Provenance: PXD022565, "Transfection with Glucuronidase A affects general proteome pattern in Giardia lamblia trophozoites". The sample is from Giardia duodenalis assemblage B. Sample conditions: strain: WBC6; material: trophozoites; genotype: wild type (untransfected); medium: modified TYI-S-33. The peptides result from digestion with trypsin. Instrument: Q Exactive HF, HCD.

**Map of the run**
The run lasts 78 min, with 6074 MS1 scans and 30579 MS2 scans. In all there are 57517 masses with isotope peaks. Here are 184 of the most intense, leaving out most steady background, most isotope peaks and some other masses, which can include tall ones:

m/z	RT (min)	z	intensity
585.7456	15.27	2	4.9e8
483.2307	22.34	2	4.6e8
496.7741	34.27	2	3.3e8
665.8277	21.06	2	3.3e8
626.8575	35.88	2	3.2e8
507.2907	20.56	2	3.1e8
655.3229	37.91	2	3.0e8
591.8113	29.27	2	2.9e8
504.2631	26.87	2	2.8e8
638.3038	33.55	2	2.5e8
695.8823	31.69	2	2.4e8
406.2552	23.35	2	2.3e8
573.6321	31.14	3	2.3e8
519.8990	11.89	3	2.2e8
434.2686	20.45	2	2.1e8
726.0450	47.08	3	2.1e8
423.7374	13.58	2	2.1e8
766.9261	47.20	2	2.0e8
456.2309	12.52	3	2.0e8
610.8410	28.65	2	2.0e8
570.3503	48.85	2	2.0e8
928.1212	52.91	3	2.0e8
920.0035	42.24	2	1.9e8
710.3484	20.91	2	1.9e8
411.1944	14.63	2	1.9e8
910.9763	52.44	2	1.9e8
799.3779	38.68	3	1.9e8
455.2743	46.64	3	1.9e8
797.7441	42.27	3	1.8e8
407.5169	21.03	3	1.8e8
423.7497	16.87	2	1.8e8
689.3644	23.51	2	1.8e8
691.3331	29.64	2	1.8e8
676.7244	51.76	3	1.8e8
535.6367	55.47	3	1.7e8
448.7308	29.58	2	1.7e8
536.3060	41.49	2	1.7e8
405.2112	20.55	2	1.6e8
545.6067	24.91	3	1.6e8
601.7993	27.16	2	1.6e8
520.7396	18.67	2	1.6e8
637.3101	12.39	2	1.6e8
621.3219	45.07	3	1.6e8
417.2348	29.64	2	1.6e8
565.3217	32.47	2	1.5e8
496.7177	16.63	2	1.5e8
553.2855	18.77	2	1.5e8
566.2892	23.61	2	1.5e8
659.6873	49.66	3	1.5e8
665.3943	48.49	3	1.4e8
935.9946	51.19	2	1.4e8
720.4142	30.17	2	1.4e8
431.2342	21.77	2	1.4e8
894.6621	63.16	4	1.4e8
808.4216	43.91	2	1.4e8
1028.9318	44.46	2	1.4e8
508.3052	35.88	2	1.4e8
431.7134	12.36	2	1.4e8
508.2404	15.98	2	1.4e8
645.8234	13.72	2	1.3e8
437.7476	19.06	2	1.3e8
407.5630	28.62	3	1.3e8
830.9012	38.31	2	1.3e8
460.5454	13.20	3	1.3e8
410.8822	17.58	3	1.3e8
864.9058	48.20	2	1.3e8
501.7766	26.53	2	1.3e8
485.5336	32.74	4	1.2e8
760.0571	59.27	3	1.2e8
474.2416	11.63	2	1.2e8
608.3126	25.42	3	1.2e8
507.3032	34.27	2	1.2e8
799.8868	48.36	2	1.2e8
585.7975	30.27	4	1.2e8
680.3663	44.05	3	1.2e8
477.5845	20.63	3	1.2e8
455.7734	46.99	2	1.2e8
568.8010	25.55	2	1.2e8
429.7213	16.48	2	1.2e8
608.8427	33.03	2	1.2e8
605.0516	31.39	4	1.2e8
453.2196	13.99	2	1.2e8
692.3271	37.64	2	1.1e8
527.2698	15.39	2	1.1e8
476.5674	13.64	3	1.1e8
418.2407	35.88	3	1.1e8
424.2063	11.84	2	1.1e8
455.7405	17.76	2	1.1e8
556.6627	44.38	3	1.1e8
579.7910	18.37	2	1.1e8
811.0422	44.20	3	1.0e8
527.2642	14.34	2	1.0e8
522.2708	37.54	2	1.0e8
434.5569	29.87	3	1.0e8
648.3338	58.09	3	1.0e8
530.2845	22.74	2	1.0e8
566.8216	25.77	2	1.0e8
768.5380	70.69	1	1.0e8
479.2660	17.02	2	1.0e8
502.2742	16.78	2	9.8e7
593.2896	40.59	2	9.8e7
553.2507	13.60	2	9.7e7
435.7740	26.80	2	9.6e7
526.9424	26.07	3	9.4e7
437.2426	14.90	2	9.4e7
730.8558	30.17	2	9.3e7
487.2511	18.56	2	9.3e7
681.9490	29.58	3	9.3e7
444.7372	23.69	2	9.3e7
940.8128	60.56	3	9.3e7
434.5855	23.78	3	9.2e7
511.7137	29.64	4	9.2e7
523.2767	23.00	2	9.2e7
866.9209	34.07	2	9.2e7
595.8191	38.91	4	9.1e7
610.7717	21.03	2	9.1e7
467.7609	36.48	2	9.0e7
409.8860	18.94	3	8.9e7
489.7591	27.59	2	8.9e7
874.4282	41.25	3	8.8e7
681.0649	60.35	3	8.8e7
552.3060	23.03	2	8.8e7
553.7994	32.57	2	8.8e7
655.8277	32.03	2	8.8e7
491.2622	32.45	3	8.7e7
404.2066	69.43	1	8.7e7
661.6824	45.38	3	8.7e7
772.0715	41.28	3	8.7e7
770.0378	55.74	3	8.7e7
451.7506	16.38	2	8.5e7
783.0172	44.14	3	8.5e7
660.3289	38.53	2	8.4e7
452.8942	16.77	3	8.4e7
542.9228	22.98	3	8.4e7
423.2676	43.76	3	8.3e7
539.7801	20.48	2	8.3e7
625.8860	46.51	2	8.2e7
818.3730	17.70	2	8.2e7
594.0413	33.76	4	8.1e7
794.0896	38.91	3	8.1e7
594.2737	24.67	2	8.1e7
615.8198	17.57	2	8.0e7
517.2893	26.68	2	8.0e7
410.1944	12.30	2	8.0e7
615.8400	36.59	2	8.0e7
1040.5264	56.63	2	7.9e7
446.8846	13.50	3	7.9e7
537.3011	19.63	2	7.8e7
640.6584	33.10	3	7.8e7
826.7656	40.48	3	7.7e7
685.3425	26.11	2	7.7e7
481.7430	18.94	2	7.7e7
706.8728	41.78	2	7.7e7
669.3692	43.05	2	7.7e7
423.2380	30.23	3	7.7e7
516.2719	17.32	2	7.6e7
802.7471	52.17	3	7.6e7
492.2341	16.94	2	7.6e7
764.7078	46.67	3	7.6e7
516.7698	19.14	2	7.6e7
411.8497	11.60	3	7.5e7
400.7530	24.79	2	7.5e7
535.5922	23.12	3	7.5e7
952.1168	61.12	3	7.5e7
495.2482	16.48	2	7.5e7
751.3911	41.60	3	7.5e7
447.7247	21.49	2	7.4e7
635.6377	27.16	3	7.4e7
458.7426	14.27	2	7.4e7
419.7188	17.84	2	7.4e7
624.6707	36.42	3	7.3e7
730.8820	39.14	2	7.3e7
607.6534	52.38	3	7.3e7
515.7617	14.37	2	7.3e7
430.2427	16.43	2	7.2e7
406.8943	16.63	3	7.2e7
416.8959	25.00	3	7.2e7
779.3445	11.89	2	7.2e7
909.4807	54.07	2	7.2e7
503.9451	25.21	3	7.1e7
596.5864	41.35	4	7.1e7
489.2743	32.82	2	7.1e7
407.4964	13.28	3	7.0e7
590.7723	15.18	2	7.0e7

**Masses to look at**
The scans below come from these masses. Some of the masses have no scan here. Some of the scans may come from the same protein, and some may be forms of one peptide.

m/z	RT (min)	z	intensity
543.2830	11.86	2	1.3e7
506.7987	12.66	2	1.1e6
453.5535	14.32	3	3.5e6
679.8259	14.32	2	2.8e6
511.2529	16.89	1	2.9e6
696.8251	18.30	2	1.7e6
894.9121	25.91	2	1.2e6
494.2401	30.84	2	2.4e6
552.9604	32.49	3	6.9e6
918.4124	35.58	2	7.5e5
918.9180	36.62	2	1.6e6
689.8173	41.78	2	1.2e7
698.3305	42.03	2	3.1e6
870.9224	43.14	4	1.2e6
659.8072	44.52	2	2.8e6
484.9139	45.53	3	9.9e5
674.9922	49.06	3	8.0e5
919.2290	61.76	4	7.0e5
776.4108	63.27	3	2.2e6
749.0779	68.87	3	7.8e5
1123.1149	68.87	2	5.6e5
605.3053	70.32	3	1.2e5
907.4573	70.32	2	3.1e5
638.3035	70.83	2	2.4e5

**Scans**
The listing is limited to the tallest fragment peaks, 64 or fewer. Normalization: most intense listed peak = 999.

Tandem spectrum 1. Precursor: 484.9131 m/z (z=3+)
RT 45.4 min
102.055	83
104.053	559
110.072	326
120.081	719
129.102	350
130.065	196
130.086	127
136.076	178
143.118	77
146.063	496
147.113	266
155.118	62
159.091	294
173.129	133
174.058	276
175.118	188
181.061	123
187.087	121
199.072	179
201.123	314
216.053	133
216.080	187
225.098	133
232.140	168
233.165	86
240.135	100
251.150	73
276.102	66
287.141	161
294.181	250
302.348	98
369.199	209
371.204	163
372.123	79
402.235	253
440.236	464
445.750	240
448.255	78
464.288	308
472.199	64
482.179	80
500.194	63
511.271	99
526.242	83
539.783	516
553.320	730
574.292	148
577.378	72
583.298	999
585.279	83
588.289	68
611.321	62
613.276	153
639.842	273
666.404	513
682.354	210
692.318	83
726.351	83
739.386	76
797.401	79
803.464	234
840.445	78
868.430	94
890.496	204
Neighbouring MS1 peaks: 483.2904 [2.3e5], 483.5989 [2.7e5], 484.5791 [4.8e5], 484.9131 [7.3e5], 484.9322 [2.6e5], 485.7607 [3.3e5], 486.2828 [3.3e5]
Peptide candidates: no confident match

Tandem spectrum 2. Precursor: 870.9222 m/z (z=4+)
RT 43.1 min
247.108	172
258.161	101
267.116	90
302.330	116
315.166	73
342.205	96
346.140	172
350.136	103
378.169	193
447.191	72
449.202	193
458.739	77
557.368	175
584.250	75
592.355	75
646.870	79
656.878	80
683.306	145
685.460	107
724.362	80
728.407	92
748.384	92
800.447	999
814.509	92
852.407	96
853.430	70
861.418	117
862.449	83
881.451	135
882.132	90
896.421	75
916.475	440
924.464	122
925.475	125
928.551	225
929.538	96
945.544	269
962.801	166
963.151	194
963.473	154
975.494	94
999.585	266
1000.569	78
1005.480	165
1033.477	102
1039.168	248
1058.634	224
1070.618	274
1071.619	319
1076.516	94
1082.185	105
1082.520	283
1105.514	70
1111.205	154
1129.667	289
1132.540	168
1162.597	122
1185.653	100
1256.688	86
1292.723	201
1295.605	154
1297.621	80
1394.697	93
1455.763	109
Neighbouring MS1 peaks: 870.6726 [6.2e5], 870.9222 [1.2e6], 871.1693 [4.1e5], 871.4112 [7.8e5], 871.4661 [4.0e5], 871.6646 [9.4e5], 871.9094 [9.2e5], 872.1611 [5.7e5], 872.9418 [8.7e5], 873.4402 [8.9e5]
Peptide candidates: none found
Part of the spectrum fits: VDYAYALMEKPISIK/2 at m/z 870.97, with b3 378.17, b4 449.20, y5 557.37, b6 683.31, y6 685.46, y7 814.51, y8 945.54, y9 1058.63, y10 1129.67, y11 1292.72, b12 1394.70

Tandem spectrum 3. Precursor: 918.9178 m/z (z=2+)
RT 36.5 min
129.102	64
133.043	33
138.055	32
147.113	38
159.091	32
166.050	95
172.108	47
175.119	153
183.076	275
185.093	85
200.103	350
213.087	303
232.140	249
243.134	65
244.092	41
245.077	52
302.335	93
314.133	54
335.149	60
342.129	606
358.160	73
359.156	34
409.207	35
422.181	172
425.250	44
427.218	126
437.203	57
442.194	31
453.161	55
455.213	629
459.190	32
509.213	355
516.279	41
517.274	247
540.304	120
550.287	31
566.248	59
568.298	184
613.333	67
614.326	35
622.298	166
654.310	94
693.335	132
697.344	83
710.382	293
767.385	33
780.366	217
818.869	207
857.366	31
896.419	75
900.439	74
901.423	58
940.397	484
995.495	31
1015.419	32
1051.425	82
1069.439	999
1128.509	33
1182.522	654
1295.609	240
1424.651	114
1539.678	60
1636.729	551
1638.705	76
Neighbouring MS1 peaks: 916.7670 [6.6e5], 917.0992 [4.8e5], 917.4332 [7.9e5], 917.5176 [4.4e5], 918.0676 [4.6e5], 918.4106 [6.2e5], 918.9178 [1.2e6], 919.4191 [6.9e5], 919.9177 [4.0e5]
Peptide candidates:
1. AQPDELIEC(cam)SALSSC(cam)R with an M+1 precursor, probable
Fragment assignments:
mz,ion
133.04,immonium C(cam)
172.11,a2
175.12,y1
183.08,b2-NH3
185.09,int PD-CO
200.10,b2
213.09,int PD
243.13,int EL
245.08,int DE
335.15,y2
342.13,int PDE
358.16,int DEL
422.18,y3
455.21,int PDEL
509.21,y4
568.30,int PDELI
622.30,y5
654.31,b6
693.34,y6
697.34,int PDELIE
767.39,b7
780.37,y7
818.87,y14²⁺
940.40,y8
1051.43,y9-H2O
1069.44,y9
1182.52,y10
1295.61,y11
1424.65,y12
1539.68,y13
1636.73,y14

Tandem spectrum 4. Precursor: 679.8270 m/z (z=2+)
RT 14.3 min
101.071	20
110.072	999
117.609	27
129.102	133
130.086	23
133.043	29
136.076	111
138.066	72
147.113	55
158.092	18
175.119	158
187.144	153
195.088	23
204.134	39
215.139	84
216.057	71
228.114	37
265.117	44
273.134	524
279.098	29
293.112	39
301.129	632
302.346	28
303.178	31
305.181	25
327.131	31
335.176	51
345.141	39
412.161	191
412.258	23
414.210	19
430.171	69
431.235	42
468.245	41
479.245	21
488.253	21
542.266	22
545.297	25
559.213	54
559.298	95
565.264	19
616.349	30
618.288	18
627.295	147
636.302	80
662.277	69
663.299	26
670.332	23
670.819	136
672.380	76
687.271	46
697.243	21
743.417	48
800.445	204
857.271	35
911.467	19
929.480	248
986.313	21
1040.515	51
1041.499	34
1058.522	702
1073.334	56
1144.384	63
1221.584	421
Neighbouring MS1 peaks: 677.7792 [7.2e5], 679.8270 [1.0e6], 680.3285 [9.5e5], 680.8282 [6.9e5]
Peptide candidates:
1. HYEEGAIQQQR, confident
Fragment assignments:
mz,ion
101.07,immonium Q
110.07,immonium H
136.08,immonium Y
158.09,y1-NH3
175.12,y1
265.12,int YE-CO
273.13,a2
293.11,int YE
301.13,b2
303.18,y2
412.16,b3-H2O
414.21,y3-NH3
430.17,b3
431.24,y3
542.27,y4-NH3
559.21,b4
559.30,y4
670.82,parent-H2O²⁺
672.38,y5
687.27,b6
743.42,y6
800.45,y7
911.47,y8-H2O
929.48,y8
1040.52,y9-H2O
1041.50,y9-NH3
1058.52,y9
1221.58,y10

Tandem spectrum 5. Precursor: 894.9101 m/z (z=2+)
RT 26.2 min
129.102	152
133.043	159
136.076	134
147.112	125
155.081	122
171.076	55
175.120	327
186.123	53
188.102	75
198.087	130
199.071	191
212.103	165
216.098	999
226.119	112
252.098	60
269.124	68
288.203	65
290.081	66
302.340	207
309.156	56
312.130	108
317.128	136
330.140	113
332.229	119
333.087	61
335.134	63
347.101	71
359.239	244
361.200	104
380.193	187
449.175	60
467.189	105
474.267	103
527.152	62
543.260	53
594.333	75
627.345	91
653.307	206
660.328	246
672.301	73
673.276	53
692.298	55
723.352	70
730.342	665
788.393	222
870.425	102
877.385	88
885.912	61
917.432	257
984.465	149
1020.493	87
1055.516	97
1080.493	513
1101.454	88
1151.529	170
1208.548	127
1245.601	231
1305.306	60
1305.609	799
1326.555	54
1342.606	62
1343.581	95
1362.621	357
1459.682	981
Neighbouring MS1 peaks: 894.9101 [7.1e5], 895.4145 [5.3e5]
Peptide candidates:
1. NTNPGPGAYEQGEDAIR, confident
Fragment assignments:
mz,ion
136.08,immonium Y
155.08,int PG
175.12,y1
188.10,a2
198.09,b2-H2O
199.07,b2-NH3
212.10,int NP
216.10,b2
226.12,int PGA
269.12,int NPG
288.20,y2
309.16,int PGPG
312.13,b3-H2O
330.14,b3
359.24,y3
380.19,int PGPGA
467.19,b5-NH3
474.27,y4
543.26,int PGPGAY
653.31,y12²⁺
660.33,y6
692.30,b8-NH3
730.34,y14²⁺
788.39,y7
885.91,parent-H2O²⁺
917.43,y8
1080.49,y9
1151.53,y10
1208.55,y11
1305.61,y12
1362.62,y13
1459.68,y14

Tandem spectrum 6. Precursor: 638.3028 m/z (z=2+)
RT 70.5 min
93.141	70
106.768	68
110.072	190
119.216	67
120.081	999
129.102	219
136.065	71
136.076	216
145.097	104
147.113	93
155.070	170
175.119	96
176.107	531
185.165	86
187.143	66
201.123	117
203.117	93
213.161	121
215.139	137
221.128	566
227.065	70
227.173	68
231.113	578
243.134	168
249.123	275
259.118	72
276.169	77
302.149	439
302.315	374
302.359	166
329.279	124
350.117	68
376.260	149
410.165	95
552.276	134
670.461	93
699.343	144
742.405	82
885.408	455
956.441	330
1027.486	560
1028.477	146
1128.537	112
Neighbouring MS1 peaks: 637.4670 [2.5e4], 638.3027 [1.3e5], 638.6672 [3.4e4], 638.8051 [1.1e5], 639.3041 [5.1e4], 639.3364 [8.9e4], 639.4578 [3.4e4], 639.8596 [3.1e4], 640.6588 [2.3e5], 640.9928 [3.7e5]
Peptide candidates:
1. FTAAGEFSNGFK, confident
Fragment assignments:
mz,ion
120.08,immonium F
129.10,y1-H2O
147.11,y1
221.13,a2
231.11,b2-H2O
249.12,b2
276.17,y2-H2O
302.15,b3-H2O
552.28,y5
699.34,y6
885.41,y8
956.44,y9
1027.49,y10
1128.54,y11

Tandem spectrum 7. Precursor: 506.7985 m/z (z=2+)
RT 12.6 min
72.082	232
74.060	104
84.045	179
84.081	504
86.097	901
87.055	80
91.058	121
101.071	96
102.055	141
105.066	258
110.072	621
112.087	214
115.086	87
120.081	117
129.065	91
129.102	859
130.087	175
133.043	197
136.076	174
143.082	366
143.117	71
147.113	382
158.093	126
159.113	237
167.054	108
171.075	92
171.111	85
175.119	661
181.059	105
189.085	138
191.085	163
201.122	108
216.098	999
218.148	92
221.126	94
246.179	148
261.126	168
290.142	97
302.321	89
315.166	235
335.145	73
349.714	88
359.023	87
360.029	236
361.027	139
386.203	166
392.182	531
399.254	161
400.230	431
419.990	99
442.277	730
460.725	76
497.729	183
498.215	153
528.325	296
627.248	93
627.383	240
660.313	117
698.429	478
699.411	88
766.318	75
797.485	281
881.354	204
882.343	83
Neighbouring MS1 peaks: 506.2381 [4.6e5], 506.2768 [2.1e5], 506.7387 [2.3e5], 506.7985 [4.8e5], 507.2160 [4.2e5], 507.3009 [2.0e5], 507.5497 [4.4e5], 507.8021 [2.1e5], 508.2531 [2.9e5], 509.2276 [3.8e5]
Peptide candidates:
1. SQVAVKPAGR, confident
Fragment assignments:
mz,ion
72.08,immonium V
84.05,immonium Q-NH3
84.08,immonium K-NH3
101.07,immonium Q
112.09,immonium R-NH3
158.09,y1-NH3
175.12,y1
216.10,b2
315.17,b3
386.20,b4
399.25,y8²⁺
400.23,y4
528.33,y5
698.43,y7

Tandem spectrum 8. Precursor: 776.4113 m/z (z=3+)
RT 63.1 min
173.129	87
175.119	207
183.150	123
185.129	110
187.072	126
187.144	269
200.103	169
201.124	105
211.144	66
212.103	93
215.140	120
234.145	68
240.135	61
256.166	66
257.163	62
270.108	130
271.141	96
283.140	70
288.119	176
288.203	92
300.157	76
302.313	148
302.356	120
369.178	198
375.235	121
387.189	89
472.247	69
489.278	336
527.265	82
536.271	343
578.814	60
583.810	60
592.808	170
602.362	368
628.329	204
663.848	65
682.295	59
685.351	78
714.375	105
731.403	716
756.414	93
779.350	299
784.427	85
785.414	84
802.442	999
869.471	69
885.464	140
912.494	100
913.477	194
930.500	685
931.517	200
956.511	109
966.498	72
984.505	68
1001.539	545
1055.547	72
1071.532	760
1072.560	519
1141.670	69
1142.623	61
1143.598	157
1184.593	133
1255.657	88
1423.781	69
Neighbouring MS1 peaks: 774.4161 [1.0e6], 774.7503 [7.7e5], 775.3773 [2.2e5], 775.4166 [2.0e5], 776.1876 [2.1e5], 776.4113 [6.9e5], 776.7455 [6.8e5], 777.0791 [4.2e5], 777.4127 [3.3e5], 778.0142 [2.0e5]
Peptide candidates:
1. DATVQKLEADLAAAQAELNSLR, confident
Fragment assignments:
mz,ion
173.13,int TV-CO
175.12,y1
185.13,int LA
187.07,b2
200.10,int AQ
201.12,int TV
256.17,int LAA
257.16,int QK
270.11,b3-H2O
271.14,int AAQ
288.12,b3
288.20,y2
300.16,int ADL
369.18,b4-H2O
375.24,y3
387.19,b4
472.25,y4-NH3
489.28,y4
527.27,b10-H2O²⁺
536.27,b10²⁺
583.81,b11-H2O²⁺
592.81,b11²⁺
602.36,y5
628.33,b12²⁺
663.85,b13²⁺
714.38,y6-NH3
731.40,y6
784.43,y7-H2O
785.41,y7-NH3
802.44,y7
885.46,b8
912.49,y8-H2O
913.48,y8-NH3
930.50,y8
956.51,b9
984.51,y9-NH3
1001.54,y9
1055.55,y10-NH3
1071.53,b10
1143.60,y11
1255.66,b12

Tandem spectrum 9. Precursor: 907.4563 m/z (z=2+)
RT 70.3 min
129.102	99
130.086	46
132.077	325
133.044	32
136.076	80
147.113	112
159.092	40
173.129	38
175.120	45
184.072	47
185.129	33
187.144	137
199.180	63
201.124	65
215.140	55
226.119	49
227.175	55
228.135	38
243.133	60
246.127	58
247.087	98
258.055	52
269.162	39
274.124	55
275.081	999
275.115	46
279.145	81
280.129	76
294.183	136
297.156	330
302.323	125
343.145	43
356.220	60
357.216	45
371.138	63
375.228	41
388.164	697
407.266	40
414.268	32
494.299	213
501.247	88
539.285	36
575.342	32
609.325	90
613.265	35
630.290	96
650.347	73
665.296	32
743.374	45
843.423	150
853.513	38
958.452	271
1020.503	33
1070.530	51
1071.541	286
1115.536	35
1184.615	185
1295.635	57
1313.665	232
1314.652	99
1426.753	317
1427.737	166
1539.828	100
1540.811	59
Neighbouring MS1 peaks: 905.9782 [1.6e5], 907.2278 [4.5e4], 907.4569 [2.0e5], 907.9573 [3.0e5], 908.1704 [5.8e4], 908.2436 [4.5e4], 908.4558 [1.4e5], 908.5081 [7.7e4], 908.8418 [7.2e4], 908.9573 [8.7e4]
Peptide candidates:
1. NC(cam)IIELLDSFDSLFK, confident
Fragment assignments:
mz,ion
129.10,y1-H2O
130.09,y1-NH3
133.04,immonium C(cam)
147.11,y1
173.13,int SL-CO
199.18,int II-CO
201.12,int SL
215.14,int IE-CO
227.18,int II
243.13,int IE
246.13,int C(cam)I-CO
247.09,a2
258.06,b2-NH3
274.12,int C(cam)I
275.08,b2
294.18,y2
356.22,int IIE
371.14,b3-NH3
388.16,b3
407.27,y3
494.30,y4
501.25,b4
609.33,y5
613.27,b5-NH3
630.29,b5
743.37,b6
843.42,y7
958.45,y8
1071.54,y9
1184.62,y10
1295.64,y11-H2O
1313.67,y11
1426.75,y12
1539.83,y13

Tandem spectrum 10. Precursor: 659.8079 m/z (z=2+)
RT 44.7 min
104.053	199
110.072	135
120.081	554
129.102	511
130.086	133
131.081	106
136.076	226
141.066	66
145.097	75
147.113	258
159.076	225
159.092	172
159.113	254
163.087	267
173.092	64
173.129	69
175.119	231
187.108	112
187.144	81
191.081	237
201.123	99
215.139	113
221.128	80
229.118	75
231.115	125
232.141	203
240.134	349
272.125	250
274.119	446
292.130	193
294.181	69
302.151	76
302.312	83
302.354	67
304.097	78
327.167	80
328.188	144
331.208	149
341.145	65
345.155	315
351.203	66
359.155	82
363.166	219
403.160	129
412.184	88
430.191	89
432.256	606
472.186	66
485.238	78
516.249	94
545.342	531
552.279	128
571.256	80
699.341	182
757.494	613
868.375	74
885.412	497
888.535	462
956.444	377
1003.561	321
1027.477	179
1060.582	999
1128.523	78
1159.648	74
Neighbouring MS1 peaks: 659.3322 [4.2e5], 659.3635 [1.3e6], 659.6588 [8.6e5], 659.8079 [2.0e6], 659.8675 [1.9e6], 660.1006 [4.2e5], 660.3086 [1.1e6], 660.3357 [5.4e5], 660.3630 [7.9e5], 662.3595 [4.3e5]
Against scan 6, the neutral mass is about 43.01 Da heavier. Recurring here: that scan's y1, y5, y6, y8, y9, y10 and y11. Shifted by that mass: that scan's b2 to 292.13.
Peptide candidates:
1. (carb)-FTAAGEFSNGFK, probable
Fragment assignments:
mz,ion
120.08,immonium F
129.10,y1-H2O
130.09,y1-NH3
147.11,y1
163.09,a1
191.08,b1
274.12,b2-H2O
292.13,b2
294.18,y2
345.16,b3-H2O
351.20,y3
363.17,b3
552.28,y5
699.34,y6
868.38,y8-NH3
885.41,y8
956.44,y9
1027.48,y10
1128.52,y11

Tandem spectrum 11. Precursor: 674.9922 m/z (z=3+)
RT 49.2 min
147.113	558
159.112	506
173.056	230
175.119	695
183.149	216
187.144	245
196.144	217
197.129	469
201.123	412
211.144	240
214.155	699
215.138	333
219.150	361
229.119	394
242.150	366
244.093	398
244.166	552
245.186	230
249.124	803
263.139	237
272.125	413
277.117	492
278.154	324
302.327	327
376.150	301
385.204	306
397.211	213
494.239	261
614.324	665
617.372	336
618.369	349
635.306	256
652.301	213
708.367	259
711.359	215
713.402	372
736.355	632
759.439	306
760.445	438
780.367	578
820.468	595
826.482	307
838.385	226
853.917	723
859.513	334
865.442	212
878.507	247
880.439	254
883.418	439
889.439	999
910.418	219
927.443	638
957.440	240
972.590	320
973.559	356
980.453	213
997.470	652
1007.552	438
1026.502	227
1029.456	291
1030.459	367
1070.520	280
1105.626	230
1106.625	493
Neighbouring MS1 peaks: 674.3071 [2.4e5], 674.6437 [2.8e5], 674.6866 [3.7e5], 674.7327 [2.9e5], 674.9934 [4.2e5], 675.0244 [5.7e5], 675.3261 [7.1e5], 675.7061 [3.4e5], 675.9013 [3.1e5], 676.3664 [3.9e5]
Peptide candidates:
1. KFDNFQFVNFTEVEMK, confident
Fragment assignments:
mz,ion
147.11,y1
278.15,y2
635.31,y5
652.30,b5
736.36,y6
780.37,b6
883.42,y7
910.42,b7-NH3
927.44,b7
980.45,y8-NH3
997.47,y8
1026.50,b8

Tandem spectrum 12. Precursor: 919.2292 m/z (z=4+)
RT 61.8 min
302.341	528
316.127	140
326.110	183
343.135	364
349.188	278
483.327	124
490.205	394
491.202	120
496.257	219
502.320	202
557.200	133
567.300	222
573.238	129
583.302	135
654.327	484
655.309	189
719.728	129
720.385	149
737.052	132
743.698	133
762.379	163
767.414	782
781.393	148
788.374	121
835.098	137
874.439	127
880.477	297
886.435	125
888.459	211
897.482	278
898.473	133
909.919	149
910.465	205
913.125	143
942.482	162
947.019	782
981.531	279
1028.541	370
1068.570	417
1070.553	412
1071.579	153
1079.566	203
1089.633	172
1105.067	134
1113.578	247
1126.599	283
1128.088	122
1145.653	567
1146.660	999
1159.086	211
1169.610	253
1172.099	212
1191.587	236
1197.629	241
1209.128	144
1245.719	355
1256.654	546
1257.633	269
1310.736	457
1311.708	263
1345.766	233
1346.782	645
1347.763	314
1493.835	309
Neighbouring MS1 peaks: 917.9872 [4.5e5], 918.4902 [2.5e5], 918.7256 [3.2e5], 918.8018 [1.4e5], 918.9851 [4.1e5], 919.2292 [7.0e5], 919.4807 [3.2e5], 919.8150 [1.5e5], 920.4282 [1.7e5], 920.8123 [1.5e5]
Peptide candidates:
1. KQLLSEQDLAALKPEEVYTC(cam)VSTSTILSAFMAK with an M+2 precursor, confident
Fragment assignments:
mz,ion
349.19,y3
483.33,b4
496.26,y4
567.30,y5
654.33,y6
719.73,b19³⁺
767.41,y7
835.10,b22³⁺
897.48,b16²⁺
942.48,b8
947.02,b17²⁺
981.53,y9
1028.54,b18²⁺
1068.57,y10
1070.55,b19-NH3²⁺
1126.60,b10
1159.09,b20²⁺
1169.61,y11
1197.63,b11
1256.65,y12
1310.74,b12

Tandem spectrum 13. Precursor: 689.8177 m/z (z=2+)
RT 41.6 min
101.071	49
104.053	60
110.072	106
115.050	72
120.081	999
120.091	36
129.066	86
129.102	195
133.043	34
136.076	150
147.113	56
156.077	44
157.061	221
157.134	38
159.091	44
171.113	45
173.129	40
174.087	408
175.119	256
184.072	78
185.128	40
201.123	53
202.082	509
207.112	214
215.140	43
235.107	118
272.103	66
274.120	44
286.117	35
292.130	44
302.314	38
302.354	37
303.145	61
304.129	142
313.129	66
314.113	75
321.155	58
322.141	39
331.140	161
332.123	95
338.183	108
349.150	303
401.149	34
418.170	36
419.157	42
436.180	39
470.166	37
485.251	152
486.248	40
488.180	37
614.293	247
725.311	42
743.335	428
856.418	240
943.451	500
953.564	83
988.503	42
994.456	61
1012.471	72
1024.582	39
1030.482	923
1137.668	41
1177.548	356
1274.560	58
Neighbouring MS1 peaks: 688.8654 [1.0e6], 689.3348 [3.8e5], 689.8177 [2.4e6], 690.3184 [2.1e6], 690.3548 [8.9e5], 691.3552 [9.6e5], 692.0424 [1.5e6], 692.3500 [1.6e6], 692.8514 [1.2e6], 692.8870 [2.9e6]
Peptide candidates:
1. NSFSSLEEFYR, confident
Fragment assignments:
mz,ion
120.08,immonium F
136.08,immonium Y
173.13,int SL-CO
174.09,a2
175.12,y1
184.07,b2-H2O
201.12,int SL
202.08,b2
207.11,int SF-CO
235.11,int SF
304.13,int SFS-H2O
321.16,a3
322.14,int SFS
331.14,b3-H2O
332.12,b3-NH3
338.18,y2
349.15,b3
418.17,b4-H2O
419.16,b4-NH3
436.18,b4
485.25,y3
614.29,y4
743.34,y5
856.42,y6
943.45,y7
1012.47,y8-H2O
1030.48,y8
1177.55,y9

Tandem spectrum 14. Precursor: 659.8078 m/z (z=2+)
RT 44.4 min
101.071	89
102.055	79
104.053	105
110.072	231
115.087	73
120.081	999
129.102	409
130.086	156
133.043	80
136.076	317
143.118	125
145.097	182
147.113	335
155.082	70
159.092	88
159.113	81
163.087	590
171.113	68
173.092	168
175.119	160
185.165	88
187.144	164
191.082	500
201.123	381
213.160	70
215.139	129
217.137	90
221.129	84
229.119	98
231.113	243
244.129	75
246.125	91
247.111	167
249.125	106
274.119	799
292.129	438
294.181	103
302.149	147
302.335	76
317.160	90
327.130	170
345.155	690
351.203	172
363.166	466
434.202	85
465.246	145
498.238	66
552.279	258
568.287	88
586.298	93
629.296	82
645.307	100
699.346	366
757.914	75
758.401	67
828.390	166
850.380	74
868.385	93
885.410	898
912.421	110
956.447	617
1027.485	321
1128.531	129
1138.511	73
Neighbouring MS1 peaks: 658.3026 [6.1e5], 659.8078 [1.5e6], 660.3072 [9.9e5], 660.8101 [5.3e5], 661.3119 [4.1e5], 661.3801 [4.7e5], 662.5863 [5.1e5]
Same precursor as scan 10 and at about the same time. The peaks in common include scan 10's y2, y3, y5, y6, y8, y9, y10 and y11.
Peptide candidates:
1. (carb)-FTAAGEFSNGFK, probable
Fragment assignments:
mz,ion
102.06,immonium E
120.08,immonium F
129.10,y1-H2O
130.09,y1-NH3
145.10,int TA-CO
147.11,y1
155.08,int TA-H2O
163.09,a1
173.09,int TA
191.08,b1
244.13,int TAA
274.12,b2-H2O
292.13,b2
294.18,y2
345.16,b3-H2O
351.20,y3
363.17,b3
434.20,b4
465.25,y4
552.28,y5
699.35,y6
828.39,y7
868.39,y8-NH3
885.41,y8
956.45,y9
1027.49,y10
1128.53,y11

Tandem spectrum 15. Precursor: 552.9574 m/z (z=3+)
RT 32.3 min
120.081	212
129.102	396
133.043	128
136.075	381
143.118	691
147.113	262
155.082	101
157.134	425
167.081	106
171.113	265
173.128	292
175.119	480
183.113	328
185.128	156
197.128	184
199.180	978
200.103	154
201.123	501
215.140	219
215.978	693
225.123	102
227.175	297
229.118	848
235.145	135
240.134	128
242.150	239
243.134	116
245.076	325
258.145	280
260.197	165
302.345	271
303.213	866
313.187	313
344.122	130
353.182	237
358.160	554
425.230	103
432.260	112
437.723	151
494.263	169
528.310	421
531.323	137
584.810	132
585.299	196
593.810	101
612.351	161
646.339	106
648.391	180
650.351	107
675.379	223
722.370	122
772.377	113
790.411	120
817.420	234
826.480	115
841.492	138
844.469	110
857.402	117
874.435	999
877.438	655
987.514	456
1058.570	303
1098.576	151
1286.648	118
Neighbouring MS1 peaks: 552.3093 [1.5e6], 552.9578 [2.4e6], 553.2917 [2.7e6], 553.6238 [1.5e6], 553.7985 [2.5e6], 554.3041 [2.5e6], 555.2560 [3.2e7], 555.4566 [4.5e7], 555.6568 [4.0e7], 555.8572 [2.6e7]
Peptide candidates:
1. LDEIQALGGNDLDKR, confident
Fragment assignments:
mz,ion
175.12,y1
201.12,a2
229.12,b2
242.15,int ALG
303.21,y2
313.19,int IQA
358.16,b3
437.72,y8²⁺
494.26,y9²⁺
531.32,y4
584.81,y11-H2O²⁺
585.30,y11-NH3²⁺
593.81,y11²⁺
646.34,y5
650.35,y12²⁺
772.38,y14²⁺
817.42,y7
857.40,y8-NH3
874.44,y8
987.51,y9
1058.57,y10

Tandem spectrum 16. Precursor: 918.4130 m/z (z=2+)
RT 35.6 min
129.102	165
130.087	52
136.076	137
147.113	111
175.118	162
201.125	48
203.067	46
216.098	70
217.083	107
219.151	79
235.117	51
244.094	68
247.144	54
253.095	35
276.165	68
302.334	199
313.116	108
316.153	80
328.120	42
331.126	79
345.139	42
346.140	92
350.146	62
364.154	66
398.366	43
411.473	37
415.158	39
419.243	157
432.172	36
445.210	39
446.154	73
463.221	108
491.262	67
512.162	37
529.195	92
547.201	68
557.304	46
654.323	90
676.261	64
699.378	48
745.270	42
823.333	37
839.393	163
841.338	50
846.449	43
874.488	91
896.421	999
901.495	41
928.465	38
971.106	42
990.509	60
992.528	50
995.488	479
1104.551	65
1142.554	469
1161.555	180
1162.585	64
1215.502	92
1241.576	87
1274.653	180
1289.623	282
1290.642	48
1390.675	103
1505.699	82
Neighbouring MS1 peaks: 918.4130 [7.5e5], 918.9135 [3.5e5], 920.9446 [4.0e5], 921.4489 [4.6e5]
Peptide candidates:
1. DSQDTFFVGGQYSQTR, confident
Fragment assignments:
mz,ion
136.08,immonium Y
175.12,y1
203.07,b2
216.10,int SQ
217.08,int DT
219.15,int FV-CO
244.09,int QD
247.14,int FV
276.17,y2
313.12,b3-H2O
331.13,b3
345.14,int QDT
432.17,int SQDT
446.15,b4
491.26,y4
529.20,b5-H2O
547.20,b5
654.32,y5
676.26,b6-H2O
823.33,b7-H2O
839.39,y7
841.34,b7
896.42,y8
995.49,y9
1142.55,y10
1289.62,y11
1390.68,y12
1505.70,y13

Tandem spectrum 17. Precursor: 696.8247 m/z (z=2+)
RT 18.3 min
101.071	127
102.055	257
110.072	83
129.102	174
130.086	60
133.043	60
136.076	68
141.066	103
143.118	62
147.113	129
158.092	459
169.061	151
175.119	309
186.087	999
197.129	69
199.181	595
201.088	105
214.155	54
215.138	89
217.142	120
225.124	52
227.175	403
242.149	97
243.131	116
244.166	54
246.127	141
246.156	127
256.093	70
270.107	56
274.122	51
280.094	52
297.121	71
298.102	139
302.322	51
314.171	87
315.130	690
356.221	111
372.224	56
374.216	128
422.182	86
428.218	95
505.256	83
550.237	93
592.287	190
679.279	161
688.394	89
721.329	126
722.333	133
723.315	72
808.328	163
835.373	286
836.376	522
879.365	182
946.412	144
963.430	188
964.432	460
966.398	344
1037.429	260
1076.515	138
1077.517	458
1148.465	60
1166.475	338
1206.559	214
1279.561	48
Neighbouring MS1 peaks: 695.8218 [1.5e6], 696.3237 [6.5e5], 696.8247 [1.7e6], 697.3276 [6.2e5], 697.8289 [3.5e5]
Peptide candidates:
1. ILEASAEEQSC(cam)R, confident
Fragment assignments:
mz,ion
101.07,immonium Q
102.06,immonium E
133.04,immonium C(cam)
158.09,y1-NH3
175.12,y1
199.18,a2
227.18,b2
314.17,int LEA
356.22,b3
422.18,y3
550.24,y4
679.28,y5
808.33,y6
879.37,y7
966.40,y8
1037.43,y9
1148.47,y10-H2O
1166.48,y10
1279.56,y11
Apparently also in the isolation window: NAELQNESMQAR/2 at m/z 695.82, with b2 186.09, y2 246.16, b3 315.13, y3 374.22, y4 505.26, y5 592.29, y6 721.33, y7 835.37, y8 963.43, y9 1076.52

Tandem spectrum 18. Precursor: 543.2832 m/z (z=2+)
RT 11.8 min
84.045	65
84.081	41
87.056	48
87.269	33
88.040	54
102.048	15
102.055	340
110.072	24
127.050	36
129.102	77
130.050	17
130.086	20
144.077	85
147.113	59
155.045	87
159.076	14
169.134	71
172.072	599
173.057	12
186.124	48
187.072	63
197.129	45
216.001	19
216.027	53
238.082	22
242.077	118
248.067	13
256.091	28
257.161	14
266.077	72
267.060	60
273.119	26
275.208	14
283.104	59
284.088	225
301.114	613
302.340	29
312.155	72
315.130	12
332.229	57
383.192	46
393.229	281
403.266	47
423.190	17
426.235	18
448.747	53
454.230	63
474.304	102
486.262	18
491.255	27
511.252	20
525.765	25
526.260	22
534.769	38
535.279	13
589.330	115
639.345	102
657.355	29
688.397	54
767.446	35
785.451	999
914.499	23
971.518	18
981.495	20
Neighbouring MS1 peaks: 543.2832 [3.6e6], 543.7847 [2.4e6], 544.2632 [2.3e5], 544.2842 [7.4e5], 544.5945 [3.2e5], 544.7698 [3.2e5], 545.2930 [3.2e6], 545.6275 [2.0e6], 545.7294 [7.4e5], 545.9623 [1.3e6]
Peptide candidates:
1. NGEPVDAAGKK, confident
Fragment assignments:
mz,ion
84.05,immonium E-H2O
84.08,immonium K-NH3
87.06,a1
88.04,immonium D
102.06,immonium E
129.10,y1-H2O
130.09,y1-NH3
144.08,a2
147.11,y1
155.05,b2-NH3
159.08,int GE-CO
169.13,int PV-CO
172.07,b2
186.12,int GK
187.07,int GE
197.13,int PV
257.16,int AGK
273.12,a3
275.21,y2
283.10,b3-H2O
284.09,b3-NH3
301.11,b3
312.16,int PVD
315.13,int DAAG
332.23,y3
383.19,int GEPV
393.23,y8²⁺
403.27,y4
448.75,y9-H2O²⁺
454.23,int PVDAA
474.30,y5
486.26,y10²⁺
511.25,int PVDAAG
534.77,parent-NH3²⁺
589.33,y6
688.40,y7
767.45,y8-H2O
785.45,y8
914.50,y9
971.52,y10

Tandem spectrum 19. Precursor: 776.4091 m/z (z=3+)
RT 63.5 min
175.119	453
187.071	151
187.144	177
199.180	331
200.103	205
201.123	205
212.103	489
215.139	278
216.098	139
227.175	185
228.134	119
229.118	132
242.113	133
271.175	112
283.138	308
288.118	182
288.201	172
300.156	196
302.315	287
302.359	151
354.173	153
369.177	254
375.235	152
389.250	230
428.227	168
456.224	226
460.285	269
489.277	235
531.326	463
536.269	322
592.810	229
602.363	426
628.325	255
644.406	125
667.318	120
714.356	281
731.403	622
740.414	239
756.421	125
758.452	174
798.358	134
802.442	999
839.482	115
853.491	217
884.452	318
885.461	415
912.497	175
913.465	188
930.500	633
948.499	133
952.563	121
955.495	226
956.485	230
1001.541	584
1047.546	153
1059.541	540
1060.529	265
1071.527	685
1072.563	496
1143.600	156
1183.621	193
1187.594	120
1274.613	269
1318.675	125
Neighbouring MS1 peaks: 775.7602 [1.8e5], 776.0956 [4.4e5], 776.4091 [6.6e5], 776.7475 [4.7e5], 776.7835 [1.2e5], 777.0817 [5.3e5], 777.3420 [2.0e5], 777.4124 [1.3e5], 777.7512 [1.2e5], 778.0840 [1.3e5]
The same precursor as scan 8 and at about the same time. Recurring here: scan 8's y3, y4, y5, y6, y7, y8, y9 and y11.
Peptide candidates:
1. DATVQKLEADLAAAQAELNSLR, confident
Fragment assignments:
mz,ion
175.12,y1
187.07,b2
200.10,int AQ
201.12,int TV
228.13,int VQ
229.12,int DL
271.18,y2-NH3
288.12,b3
288.20,y2
300.16,int ADL
369.18,b4-H2O
375.24,y3
489.28,y4
536.27,b10²⁺
592.81,b11²⁺
602.36,y5
628.33,b12²⁺
731.40,y6
756.42,b7
802.44,y7
885.46,b8
912.50,y8-H2O
913.47,y8-NH3
930.50,y8
1001.54,y9
1071.53,b10
1072.56,y10
1143.60,y11
Apparently also in the isolation window: ILEGLVDIVVSQGDENLAATLR/3 at m/z 775.76, with b2 227.18, y3 389.25, y4 460.29, y5 531.33, y6 644.41, b7 740.41, y7 758.45, b9 952.56, y10 1059.54, y11 1187.59

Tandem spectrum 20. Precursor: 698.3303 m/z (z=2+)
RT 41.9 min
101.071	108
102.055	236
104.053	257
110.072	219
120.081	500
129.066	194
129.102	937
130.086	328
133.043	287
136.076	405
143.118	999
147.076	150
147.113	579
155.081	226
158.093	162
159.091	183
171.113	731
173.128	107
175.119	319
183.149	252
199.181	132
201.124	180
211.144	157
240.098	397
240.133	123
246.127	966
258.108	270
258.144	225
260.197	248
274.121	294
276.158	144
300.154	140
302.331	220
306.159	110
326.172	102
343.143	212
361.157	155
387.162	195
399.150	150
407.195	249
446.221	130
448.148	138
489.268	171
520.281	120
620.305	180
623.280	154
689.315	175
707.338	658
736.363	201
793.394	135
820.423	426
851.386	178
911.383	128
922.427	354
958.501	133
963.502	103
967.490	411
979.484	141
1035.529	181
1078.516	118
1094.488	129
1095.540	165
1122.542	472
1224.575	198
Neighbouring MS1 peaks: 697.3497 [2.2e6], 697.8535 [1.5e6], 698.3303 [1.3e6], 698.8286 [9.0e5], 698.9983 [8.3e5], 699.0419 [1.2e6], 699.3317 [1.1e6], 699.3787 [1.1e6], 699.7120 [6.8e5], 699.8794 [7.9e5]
Peptide candidates:
1. C(cam)ISLADISTEMR, probable
Fragment assignments:
mz,ion
102.06,immonium E
104.05,immonium M
133.04,a1
158.09,y1-NH3
175.12,y1
246.13,a2
274.12,b2
300.15,int LAD
306.16,y2
343.14,b3-H2O
361.16,b3
623.28,y5
736.36,y6
851.39,y7
922.43,y8
1122.54,y10

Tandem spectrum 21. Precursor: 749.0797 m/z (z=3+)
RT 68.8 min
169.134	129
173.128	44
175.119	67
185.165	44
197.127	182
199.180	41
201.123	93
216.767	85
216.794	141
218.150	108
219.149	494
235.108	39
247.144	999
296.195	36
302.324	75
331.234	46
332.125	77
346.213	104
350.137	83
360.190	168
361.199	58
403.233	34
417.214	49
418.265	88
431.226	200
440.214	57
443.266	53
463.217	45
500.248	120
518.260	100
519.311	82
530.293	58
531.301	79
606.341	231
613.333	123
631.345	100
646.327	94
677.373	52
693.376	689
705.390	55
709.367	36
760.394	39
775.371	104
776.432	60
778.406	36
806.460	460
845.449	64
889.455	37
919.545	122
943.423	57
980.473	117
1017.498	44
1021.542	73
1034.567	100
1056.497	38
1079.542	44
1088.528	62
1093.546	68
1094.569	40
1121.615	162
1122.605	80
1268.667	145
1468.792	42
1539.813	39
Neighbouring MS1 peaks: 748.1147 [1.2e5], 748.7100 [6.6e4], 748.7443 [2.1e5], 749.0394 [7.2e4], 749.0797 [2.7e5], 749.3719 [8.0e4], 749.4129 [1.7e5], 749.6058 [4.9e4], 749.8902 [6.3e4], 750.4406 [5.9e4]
Peptide candidates:
1. VFVPVYASIFSDLISSTSLAK with an M+1 precursor, probable
From: Uncharacterized protein (QR46_1799, A0A132NVR8)
Fragment assignments:
mz,ion
169.13,int VP-CO
197.13,int VP
201.12,y2-NH3
218.15,y2
219.15,a2
235.11,int YA
247.14,b2
296.20,int VPV
331.23,y3
332.13,int FSD-H2O
346.21,b3
350.14,int FSD
360.19,int PVY
418.27,y4
431.23,int PVYA
443.27,b4
463.22,int IFSD
518.26,int PVYAS
519.31,y5
606.34,y6
631.35,int PVYASI
693.38,y7
705.39,b6
776.43,b7
806.46,y8
845.45,b8-H2O
919.55,y9
1034.57,y10
1121.62,y11
1122.61,parent²⁺
1268.67,y12
1468.79,y14
1539.81,y15

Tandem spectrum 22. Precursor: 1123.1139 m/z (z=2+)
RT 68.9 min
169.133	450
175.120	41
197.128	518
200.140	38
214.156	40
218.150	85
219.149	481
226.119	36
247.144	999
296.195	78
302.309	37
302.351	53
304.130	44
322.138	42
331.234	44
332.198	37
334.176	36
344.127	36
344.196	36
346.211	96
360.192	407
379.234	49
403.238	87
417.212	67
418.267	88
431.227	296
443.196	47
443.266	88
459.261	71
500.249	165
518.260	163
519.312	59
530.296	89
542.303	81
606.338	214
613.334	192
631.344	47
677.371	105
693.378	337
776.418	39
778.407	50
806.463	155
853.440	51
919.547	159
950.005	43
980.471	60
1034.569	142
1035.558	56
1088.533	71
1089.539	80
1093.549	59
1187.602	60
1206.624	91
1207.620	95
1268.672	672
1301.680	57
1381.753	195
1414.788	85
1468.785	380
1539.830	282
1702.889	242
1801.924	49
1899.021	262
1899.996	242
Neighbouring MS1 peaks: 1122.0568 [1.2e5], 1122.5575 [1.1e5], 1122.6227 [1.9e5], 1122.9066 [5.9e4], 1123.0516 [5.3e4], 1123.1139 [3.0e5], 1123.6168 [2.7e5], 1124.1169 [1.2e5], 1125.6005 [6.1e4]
Peptide candidates:
1. VFVPVYASIFSDLISSTSLAK with an M+1 precursor, probable
From: Uncharacterized protein (QR46_1799, A0A132NVR8)
Fragment assignments:
mz,ion
169.13,int VP-CO
197.13,int VP
200.14,y2-H2O
218.15,y2
219.15,a2
247.14,b2
296.20,int VPV
304.13,int YAS-H2O
322.14,int YAS
331.23,y3
334.18,int VYA
344.20,int FVP
346.21,b3
360.19,int PVY
418.27,y4
431.23,int PVYA
443.27,b4
459.26,int VPVY
518.26,int PVYAS
519.31,y5
606.34,y6
631.34,int PVYASI
693.38,y7
806.46,y8
919.55,y9
950.01,y18²⁺
1034.57,y10
1268.67,y12
1381.75,y13
1468.79,y14
1539.83,y15
1702.89,y16
1899.02,y18

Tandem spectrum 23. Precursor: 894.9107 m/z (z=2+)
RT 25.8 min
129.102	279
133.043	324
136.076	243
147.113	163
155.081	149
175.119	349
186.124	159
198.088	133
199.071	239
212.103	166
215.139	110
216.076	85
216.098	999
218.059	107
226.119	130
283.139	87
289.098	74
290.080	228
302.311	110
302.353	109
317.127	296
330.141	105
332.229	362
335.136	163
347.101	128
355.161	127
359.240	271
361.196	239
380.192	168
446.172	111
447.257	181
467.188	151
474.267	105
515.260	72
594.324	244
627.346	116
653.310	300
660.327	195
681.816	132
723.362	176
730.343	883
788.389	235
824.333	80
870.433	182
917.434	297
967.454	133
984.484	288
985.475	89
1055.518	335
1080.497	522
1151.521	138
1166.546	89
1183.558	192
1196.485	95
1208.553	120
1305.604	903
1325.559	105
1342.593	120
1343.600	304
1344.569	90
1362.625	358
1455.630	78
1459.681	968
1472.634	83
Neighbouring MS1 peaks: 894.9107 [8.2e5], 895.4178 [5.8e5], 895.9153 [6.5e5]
Same precursor as scan 5 and at about the same time. Recurring here: that scan's y8, y9, y11, y12, y12²⁺, y13, y14 and y14²⁺.
Peptide candidates:
1. NTNPGPGAYEQGEDAIR, confident
Fragment assignments:
mz,ion
136.08,immonium Y
155.08,int PG
175.12,y1
198.09,b2-H2O
199.07,b2-NH3
212.10,int NP
216.10,b2
226.12,int PGA
283.14,int GPGA
330.14,b3
359.24,y3
380.19,int PGPGA
467.19,b5-NH3
474.27,y4
653.31,y12²⁺
660.33,y6
681.82,y13²⁺
730.34,y14²⁺
788.39,y7
917.43,y8
1080.50,y9
1208.55,y11
1305.60,y12
1362.63,y13
1459.68,y14
Apparently also in the isolation window: VGC(cam)EC(cam)QANFEFDGKK/2 at m/z 894.89, with y1 147.11, b3 317.13, y3 332.23, b4 446.17, y4 447.26, y5 594.32, y6 723.36, y7 870.43, y8 984.48, y9 1055.52, y11 1343.60

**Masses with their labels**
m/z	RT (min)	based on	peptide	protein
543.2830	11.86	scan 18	NGEPVDAAGKK	-
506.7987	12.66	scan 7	SQVAVKPAGR	-
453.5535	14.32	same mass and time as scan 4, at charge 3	HYEEGAIQQQR	-
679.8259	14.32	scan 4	HYEEGAIQQQR	-
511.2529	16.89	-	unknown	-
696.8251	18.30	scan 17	ILEASAEEQSC(cam)R	-
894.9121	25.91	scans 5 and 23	NTNPGPGAYEQGEDAIR	-
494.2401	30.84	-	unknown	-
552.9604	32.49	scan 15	LDEIQALGGNDLDKR	-
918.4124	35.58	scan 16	DSQDTFFVGGQYSQTR	-
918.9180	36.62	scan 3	AQPDELIEC(cam)SALSSC(cam)R with an M+1 precursor	-
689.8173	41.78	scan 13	NSFSSLEEFYR	-
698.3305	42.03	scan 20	C(cam)ISLADISTEMR	-
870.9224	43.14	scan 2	unknown	-
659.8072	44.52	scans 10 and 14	(carb)-FTAAGEFSNGFK	-
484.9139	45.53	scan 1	unknown	-
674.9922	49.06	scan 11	KFDNFQFVNFTEVEMK	-
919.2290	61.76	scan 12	KQLLSEQDLAALKPEEVYTC(cam)VSTSTILSAFMAK with an M+2 precursor	-
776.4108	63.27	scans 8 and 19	DATVQKLEADLAAAQAELNSLR	-
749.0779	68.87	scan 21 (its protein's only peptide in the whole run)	VFVPVYASIFSDLISSTSLAK with an M+1 precursor	Uncharacterized protein (A0A132NVR8) (rests on one peptide)
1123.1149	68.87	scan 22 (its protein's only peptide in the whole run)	VFVPVYASIFSDLISSTSLAK with an M+1 precursor	Uncharacterized protein (A0A132NVR8) (rests on one peptide)
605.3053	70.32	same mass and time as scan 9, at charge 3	NC(cam)IIELLDSFDSLFK	-
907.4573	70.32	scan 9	NC(cam)IIELLDSFDSLFK	-
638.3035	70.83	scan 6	FTAAGEFSNGFK	-